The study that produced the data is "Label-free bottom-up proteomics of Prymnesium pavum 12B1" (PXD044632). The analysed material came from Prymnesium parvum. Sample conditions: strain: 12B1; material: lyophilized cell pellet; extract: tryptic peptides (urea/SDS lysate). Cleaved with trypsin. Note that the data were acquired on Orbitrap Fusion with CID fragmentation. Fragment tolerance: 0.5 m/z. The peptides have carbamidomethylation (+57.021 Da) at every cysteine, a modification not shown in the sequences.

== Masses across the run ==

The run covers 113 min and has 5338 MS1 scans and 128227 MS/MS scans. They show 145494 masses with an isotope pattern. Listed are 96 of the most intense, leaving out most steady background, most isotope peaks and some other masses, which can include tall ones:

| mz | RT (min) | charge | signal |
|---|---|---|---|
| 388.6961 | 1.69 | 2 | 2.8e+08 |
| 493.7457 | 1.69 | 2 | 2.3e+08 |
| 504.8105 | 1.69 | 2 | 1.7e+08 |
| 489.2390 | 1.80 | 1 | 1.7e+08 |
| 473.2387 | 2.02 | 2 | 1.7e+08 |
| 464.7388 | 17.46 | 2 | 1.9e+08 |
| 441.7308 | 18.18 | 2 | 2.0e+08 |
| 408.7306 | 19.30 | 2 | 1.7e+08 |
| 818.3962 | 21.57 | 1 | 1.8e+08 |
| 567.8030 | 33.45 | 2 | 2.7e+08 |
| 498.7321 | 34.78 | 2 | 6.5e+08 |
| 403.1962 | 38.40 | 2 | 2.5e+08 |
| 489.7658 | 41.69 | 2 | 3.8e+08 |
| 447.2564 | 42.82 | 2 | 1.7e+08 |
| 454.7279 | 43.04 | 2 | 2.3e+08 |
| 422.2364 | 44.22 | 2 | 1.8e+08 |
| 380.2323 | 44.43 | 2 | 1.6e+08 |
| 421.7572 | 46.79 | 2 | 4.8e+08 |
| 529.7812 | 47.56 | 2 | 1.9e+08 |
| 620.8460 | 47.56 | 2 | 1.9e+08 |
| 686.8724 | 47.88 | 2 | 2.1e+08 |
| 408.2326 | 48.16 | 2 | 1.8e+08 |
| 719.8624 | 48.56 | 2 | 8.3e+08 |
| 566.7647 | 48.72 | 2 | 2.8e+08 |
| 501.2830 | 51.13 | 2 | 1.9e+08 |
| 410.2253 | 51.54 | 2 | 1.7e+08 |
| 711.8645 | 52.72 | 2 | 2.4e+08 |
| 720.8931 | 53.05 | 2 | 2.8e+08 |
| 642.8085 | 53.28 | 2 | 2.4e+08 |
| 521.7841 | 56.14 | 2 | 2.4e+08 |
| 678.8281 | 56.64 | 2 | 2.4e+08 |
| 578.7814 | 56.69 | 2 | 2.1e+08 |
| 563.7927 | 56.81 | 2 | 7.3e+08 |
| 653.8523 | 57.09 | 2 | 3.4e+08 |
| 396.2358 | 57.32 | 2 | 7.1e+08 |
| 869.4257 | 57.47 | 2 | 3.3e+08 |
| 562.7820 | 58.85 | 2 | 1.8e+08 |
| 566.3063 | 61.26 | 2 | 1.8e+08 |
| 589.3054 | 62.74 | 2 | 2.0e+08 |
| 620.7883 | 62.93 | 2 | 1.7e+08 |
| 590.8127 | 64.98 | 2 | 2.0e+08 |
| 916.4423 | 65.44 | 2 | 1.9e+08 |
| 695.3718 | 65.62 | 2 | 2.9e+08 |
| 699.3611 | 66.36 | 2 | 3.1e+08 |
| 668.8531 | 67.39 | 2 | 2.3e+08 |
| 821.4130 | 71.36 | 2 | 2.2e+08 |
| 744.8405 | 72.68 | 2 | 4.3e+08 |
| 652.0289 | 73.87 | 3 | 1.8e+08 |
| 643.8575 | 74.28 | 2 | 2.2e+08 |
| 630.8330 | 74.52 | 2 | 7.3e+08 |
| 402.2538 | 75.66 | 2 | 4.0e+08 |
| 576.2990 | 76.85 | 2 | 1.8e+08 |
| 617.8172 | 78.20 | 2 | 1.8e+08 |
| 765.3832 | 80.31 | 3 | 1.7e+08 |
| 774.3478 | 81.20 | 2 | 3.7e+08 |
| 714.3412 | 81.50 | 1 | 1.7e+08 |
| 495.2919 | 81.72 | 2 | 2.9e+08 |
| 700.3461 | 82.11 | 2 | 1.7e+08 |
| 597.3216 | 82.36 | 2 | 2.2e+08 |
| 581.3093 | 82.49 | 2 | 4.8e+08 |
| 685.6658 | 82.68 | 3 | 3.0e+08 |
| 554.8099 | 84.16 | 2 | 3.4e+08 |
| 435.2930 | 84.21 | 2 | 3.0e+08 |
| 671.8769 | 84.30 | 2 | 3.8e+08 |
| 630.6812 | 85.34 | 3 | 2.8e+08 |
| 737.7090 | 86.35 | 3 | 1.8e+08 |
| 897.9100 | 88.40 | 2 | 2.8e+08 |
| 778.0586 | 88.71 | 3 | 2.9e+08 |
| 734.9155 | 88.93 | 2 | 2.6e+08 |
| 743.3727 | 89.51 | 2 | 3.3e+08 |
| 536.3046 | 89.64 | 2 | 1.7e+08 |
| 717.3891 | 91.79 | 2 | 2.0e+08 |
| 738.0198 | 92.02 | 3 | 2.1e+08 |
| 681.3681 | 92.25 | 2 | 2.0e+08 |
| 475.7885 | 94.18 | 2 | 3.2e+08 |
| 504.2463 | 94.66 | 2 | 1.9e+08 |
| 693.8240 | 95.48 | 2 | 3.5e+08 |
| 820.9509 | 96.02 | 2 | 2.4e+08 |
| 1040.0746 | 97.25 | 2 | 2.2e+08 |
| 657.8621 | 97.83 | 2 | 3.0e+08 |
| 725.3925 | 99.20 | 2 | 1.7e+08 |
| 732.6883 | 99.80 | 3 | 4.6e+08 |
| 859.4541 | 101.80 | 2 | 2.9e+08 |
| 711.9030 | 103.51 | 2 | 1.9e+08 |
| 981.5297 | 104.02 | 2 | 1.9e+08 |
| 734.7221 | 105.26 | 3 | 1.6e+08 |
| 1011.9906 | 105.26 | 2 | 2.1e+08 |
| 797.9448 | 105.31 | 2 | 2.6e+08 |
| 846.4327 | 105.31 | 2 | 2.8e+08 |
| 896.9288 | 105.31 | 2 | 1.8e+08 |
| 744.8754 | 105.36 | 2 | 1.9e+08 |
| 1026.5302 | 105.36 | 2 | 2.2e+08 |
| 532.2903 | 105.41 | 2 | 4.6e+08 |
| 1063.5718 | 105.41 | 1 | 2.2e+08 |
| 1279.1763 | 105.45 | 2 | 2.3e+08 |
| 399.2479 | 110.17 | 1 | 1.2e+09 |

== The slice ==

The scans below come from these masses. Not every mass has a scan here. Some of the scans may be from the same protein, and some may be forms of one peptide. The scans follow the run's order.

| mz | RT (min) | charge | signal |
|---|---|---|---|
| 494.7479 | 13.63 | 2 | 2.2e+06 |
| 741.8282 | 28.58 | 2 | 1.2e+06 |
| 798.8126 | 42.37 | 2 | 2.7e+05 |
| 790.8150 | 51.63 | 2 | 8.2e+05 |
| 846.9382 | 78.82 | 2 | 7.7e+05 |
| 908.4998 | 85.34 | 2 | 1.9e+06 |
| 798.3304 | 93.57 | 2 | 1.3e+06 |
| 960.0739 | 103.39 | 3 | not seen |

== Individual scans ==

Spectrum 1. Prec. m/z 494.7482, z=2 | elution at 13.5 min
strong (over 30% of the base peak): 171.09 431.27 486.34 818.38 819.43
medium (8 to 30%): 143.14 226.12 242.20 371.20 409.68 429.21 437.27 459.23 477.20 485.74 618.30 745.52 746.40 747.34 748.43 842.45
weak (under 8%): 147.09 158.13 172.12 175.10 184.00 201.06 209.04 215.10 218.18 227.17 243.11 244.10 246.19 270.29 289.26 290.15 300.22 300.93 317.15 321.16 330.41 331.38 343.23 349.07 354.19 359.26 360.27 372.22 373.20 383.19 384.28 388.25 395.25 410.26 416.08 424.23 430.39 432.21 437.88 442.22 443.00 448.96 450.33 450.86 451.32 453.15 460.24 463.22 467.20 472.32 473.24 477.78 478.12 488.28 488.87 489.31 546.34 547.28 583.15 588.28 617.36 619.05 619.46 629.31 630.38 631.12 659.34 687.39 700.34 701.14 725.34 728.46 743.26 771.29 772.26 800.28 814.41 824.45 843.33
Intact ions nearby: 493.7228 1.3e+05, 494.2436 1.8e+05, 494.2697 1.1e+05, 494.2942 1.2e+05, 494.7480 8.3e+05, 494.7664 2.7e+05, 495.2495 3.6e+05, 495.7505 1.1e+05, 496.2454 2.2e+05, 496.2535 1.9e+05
Fragment ions: y(1) +K 147.09, y(2) +A 218.18, y(3) +A 289.26, y(4) +A 360.27, y(5) +E 489.31, y(6) +E 618.30, y(7) +E 747.34, y(8) +A 818.38, y(8)++ 409.68, y(9)++ +V 459.23, b(2) +AV 171.09, b(3) +A 242.20, b(4) +E 371.20, b(7) +EEA 700.34, b(8) +A 771.29, b(9) +A 842.45, a(2) 143.14, a(9) 814.41, p-H2O++ 485.74, b(7) 13C 701.14, y(7) 13C 748.43, b(8) 13C 772.26, y(8) 13C 819.43, b(9) 13C 843.33
Top hit: AVAEEEAAAK (prob. 99%)
Protein: Uncharacterized protein (AB1Y20_013909, A0AB34IEI7)

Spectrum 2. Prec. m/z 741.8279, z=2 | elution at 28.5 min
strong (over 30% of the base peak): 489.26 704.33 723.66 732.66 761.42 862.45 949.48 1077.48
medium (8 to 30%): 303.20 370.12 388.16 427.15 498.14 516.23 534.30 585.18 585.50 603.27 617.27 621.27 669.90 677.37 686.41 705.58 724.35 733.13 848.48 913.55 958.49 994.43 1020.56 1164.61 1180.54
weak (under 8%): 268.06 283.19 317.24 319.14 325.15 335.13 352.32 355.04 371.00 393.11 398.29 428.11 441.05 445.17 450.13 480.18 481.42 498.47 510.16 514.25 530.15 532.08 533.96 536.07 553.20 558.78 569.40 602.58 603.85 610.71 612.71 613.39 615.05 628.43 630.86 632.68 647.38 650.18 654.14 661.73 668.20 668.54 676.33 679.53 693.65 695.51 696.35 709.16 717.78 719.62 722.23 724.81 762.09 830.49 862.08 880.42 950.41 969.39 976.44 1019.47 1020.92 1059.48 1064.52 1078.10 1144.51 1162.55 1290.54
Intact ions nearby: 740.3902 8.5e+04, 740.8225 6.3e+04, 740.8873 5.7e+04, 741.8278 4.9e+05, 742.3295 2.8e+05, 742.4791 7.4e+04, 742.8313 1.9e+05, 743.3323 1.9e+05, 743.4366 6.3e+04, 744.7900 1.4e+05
Fragment ions: y(3) +GAR 303.20, y(4) +W 489.26, y(5) +Q 617.27, y(6) +S 704.33, y(7) +G 761.42, y(8) +T 862.45, y(9) +S 949.48, y(10) +A 1020.56, y(11) +G 1077.48, y(12) +S 1164.61, y(14)++ +SS 669.90, b(4) 319.14, b(7) +SGA 534.30, b(8) +S 621.27, b(9) +T 722.23, b(12) +GSQ 994.43, b(13) +W 1180.54, y(6)-H2O 686.41, y(11)-H2O 1059.48, b(5)-H2O 388.16, b(6)-H2O 445.17, b(7)-H2O 516.23, b(8)-H2O 603.27, b(12)-H2O 976.44, b(13)-H2O 1162.55, b(15)-H2O 1290.54, p-H2O++ 732.66, y(9) 13C 950.41
Top hit: SGSSSGASTGSQWGAR (prob. 99%)
Protein: Uncharacterized protein (AB1Y20_013909, A0AB34IEI7)

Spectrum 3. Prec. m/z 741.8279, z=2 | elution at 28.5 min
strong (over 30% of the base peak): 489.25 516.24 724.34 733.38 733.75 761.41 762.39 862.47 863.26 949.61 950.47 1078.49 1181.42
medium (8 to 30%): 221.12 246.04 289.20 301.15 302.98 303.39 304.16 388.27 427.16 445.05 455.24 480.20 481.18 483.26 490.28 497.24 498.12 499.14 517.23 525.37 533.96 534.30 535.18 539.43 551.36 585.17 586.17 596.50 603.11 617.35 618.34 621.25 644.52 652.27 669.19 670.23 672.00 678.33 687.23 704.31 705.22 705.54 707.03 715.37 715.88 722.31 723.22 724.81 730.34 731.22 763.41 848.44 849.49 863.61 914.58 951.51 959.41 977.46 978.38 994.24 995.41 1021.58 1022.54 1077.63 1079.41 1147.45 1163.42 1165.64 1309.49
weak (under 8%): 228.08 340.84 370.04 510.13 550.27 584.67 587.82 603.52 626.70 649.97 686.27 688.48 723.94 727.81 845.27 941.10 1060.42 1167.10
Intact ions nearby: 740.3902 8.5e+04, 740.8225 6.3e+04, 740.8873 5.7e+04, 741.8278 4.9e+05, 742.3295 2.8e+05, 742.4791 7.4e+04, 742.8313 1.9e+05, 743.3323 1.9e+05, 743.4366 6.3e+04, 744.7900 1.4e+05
Same precursor as scan 2 and at about the same time. The peaks in common include scan 2's b(8), b(9), y(4), y(5), y(7), y(8), y(9) and y(11).
Fragment ions: y(2) +AR 246.04, y(4) +WG 489.25, y(5) +Q 617.35, y(7) +GS 761.41, y(8) +T 862.47, y(9) +S 949.61, y(11) +GA 1077.63, y(11)++ 539.43, b(7) 534.30, b(8) +S 621.25, b(9) +T 722.31, y(2)-H2O 228.08, y(6)-H2O 686.27, y(8)-NH3 845.27, y(11)-NH3 1060.42, b(4)-H2O 301.15, b(5)-H2O 388.27, b(7)-H2O 516.24, b(11)-H2O 848.44, b(12)-NH3 977.46, y(6) or b(9)-H2O 704.31, p-NH3++ 733.75, b(7)-H2O 13C 517.23, y(5) 13C 618.34, b(12)-NH3 13C 978.38
Top hit: SGSSSGASTGSQWGAR (prob. 99%)
Protein: Uncharacterized protein (AB1Y20_013909, A0AB34IEI7)

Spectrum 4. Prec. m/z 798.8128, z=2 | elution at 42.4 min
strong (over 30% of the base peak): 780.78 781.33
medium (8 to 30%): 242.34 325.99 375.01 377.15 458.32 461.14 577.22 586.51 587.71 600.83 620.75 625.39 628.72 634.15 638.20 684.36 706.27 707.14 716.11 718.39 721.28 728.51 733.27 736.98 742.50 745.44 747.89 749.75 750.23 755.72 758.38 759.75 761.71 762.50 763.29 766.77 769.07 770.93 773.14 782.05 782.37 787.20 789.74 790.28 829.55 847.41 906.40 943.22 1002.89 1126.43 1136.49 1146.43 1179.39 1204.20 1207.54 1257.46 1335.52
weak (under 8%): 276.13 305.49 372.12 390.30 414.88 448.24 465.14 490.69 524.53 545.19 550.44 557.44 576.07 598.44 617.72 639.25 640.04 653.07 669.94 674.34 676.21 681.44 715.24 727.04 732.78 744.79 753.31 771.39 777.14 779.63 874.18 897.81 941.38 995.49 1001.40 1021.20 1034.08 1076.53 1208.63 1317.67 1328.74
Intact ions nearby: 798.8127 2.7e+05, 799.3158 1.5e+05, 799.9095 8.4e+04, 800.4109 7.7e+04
Fragment ions: y(3) +AMR 377.15, y(4) +A 448.24, y(5) +E 577.22, y(6) +E 706.27, y(8) +EA 906.40, y(10) +DD 1136.49, y(11) +A 1207.54, y(12) +Q 1335.52, b(4) 461.14, b(5) +D 576.07, b(3)-H2O 372.12, b(8)-NH3 874.18, p-H2O++ 789.74, y(11) 13C 1208.63
Top hit: NM[Oxidation]QADDEAEEAAMR (prob. 99%)
Protein: Uncharacterized protein (AB1Y20_013909, A0AB34IEI7)

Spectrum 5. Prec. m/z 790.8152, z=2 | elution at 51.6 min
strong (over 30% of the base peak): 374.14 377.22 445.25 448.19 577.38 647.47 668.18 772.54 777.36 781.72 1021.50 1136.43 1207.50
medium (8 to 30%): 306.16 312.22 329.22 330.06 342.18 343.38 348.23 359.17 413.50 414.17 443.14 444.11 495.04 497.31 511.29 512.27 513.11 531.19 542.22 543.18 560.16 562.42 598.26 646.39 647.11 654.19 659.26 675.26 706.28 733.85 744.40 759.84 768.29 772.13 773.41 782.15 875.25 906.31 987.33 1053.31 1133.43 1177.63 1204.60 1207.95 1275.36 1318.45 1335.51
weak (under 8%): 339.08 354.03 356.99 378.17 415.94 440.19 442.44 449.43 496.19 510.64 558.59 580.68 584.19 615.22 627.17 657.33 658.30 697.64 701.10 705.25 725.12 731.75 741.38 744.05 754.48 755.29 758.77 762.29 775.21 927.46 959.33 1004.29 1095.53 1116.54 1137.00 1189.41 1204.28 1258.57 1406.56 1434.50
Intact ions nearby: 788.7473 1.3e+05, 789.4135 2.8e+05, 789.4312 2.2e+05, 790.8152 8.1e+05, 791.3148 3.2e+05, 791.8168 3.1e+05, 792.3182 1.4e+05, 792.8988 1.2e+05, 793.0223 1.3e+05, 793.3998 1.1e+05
Relative to scan 4, the neutral mass is about 16.00 Da lighter. Shared peaks include scan 4's y(3), y(4), y(5), y(6), y(8), y(10), y(11) and y(12). Shifted by that mass: that scan's b(4) to 445.25, b(5) to 560.16.
Fragment ions: y(2) +MR 306.16, y(3) +A 377.22, y(4) +A 448.19, y(5) +E 577.38, y(6) +E 706.28, y(7) +A 777.36, y(8) +E 906.31, y(9) +D 1021.50, y(9)++ 511.29, y(10) +D 1136.43, y(11) +A 1207.50, y(12) +Q 1335.51, y(12)++ 668.18, y(13)++ +M 733.85, b(3) +NMQ 374.14, b(4) +A 445.25, b(5) +D 560.16, b(6) +D 675.26, b(8) +EA 875.25, b(9) +E 1004.29, b(10) +E 1133.43, b(12) +AA 1275.36, b(13) +M 1406.56, y(3)-H2O 359.17, y(11)-H2O 1189.41, b(3)-NH3 356.99, b(5)-H2O 542.22, b(5)-NH3 543.18, b(6)-H2O 657.33, b(9)-NH3 987.33, b(12)-NH3 1258.57, p-H2O++ 781.72, y(3) 13C 378.17
Top hit: NMQADDEAEEAAMR (prob. 99%)
Protein: Uncharacterized protein (AB1Y20_013909, A0AB34IEI7)

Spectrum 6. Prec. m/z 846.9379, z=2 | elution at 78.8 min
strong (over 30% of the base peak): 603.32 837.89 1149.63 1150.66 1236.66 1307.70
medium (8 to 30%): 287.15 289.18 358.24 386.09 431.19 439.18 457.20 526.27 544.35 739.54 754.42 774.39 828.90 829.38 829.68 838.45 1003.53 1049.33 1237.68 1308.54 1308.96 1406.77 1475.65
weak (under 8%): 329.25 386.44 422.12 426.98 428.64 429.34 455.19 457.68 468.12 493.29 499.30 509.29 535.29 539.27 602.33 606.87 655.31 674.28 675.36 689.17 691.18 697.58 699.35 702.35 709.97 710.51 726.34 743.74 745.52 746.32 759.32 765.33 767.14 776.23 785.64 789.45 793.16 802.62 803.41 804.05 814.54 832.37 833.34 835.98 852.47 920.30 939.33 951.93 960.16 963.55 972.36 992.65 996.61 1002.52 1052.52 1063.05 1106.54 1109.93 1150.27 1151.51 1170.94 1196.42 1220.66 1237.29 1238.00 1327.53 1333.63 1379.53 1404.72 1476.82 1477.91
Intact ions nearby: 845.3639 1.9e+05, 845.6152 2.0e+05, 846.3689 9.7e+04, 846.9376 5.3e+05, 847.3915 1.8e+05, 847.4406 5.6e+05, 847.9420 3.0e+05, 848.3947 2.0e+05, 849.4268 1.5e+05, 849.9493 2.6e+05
Fragment ions: y(3) +AAK 289.18, y(6) +ELA 602.33, y(7) +Y 765.33, y(8) +S 852.47, y(10) +IS 1052.52, y(11) +P 1149.63, y(12) +S 1236.66, y(13) +A 1307.70, y(14) +V 1406.77, y(15)++ +A 739.54, y(16)++ +Q 803.41, b(3) +SQA 287.15, b(4) +V 386.09, b(5) +A 457.20, b(6) +S 544.35, b(8) +PI 754.42, b(12) 1220.66, b(13) +L 1333.63, b(14) +A 1404.72, b(15) +A 1475.65, b(5)-H2O 439.18, b(6)-H2O 526.27, a(4) 358.24, a(5) 429.34, p-H2O++ 837.89, y(13) 13C 1308.54, b(15) 13C 1476.82
Top hit: SQAVASPISSYELAAAK (prob. 99%)
Protein: Uncharacterized protein (AB1Y20_013909, A0AB34IEI7)

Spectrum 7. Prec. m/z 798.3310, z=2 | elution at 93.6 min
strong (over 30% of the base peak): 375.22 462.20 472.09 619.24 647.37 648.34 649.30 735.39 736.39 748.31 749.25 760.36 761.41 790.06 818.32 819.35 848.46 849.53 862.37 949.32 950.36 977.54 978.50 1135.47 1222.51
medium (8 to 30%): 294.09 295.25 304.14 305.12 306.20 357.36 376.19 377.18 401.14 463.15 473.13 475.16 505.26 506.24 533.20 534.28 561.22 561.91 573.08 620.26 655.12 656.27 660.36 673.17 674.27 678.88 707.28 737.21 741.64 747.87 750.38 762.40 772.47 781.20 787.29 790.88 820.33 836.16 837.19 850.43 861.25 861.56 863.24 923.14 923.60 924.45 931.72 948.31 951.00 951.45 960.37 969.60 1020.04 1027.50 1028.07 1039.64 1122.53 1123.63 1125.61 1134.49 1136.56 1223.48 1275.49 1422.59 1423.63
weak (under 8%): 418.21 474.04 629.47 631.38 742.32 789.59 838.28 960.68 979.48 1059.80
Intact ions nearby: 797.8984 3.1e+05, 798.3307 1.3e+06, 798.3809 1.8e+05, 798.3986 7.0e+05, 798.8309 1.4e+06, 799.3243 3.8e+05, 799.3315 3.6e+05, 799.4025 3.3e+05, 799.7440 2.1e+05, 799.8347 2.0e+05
Fragment ions: y(5) 619.24, y(6) +E 748.31, y(7) +A 819.35, y(8) +E 948.31, b(4) 418.21, b(5) +D 533.20, b(8) +DEA 848.46, b(9) +E 977.54, b(6)-NH3 631.38, b(9)-NH3 960.37, a(5) 505.26, p-H2O++ 789.59, b(5) 13C 534.28, y(7) 13C 820.33
Top hit: SMQADDEAEEALMR (prob. 60%)
Protein: Uncharacterized protein (AB1Y20_013909, A0AB34IEI7), if the peptide is right

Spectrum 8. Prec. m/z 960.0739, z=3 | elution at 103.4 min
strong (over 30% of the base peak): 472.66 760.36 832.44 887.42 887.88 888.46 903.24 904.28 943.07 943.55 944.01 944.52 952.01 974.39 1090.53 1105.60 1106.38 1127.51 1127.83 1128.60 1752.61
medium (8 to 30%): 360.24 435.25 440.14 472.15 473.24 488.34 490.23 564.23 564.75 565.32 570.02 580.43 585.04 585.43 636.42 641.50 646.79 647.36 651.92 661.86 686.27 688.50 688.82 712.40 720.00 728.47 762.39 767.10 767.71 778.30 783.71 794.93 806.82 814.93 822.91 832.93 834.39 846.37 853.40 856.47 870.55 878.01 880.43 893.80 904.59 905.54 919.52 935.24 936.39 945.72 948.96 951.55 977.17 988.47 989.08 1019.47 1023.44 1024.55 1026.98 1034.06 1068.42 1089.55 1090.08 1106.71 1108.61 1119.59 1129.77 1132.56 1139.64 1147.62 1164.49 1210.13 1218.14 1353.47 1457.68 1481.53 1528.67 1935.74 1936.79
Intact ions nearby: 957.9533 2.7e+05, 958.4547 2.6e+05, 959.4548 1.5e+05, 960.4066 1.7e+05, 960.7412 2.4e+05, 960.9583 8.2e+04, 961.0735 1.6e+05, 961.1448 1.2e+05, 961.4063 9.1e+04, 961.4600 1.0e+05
Fragment ions: y(4) 488.34, y(6) +AE 688.50, y(8) +SA 846.37, y(9) +P 943.55, y(11) +P[Oxidation]A 1127.51, y(17)++ 887.42, y(19)++ +AM 988.47, y(21)++ +MA 1089.55, b(9) 832.44, b(10) +A 903.24, b(11) +A 974.39, b(12) +M 1105.60, b(20) 1935.74, b(10) 13C 904.28, b(20) 13C 1936.79
Top hit: AVADAAAMMAAMGDDDDEP[Oxidation]APSAAELEAR (prob. 65%) / AVADAAAMMAAM[Oxidation]GDDDDEPAPSAAELEAR (prob. 25%)
The peaks do not settle the modification site.
Protein: Uncharacterized protein (AB1Y20_013909, A0AB34IEI7)

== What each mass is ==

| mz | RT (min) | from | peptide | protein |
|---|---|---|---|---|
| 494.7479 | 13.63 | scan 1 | AVAEEEAAAK | Uncharacterized protein (A0AB34IEI7) |
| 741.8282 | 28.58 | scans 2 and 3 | SGSSSGASTGSQWGAR | Uncharacterized protein (A0AB34IEI7) |
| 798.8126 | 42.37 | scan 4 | NM[Oxidation]QADDEAEEAAMR | Uncharacterized protein (A0AB34IEI7) |
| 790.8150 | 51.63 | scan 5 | NMQADDEAEEAAMR | Uncharacterized protein (A0AB34IEI7) |
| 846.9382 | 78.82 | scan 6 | SQAVASPISSYELAAAK | Uncharacterized protein (A0AB34IEI7) |
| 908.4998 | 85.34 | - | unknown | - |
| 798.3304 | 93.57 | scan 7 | SMQADDEAEEALMR (uncertain) | Uncharacterized protein (A0AB34IEI7), if the peptide is right |
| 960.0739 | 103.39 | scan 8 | AVADAAAMMAAMGDDDDEP[Oxidation]APSAAELEAR (site uncertain) | Uncharacterized protein (A0AB34IEI7) |

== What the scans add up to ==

- Scans 1, 2, 3, 4, 5, 6 and 8: 5 peptides of Uncharacterized protein (AB1Y20_013909, A0AB34IEI7). These scans cover residues 518-527, 537-565, 596-609, 683-698 and 1145-1161 of its 1354 residues. Scan 7 may belong here too.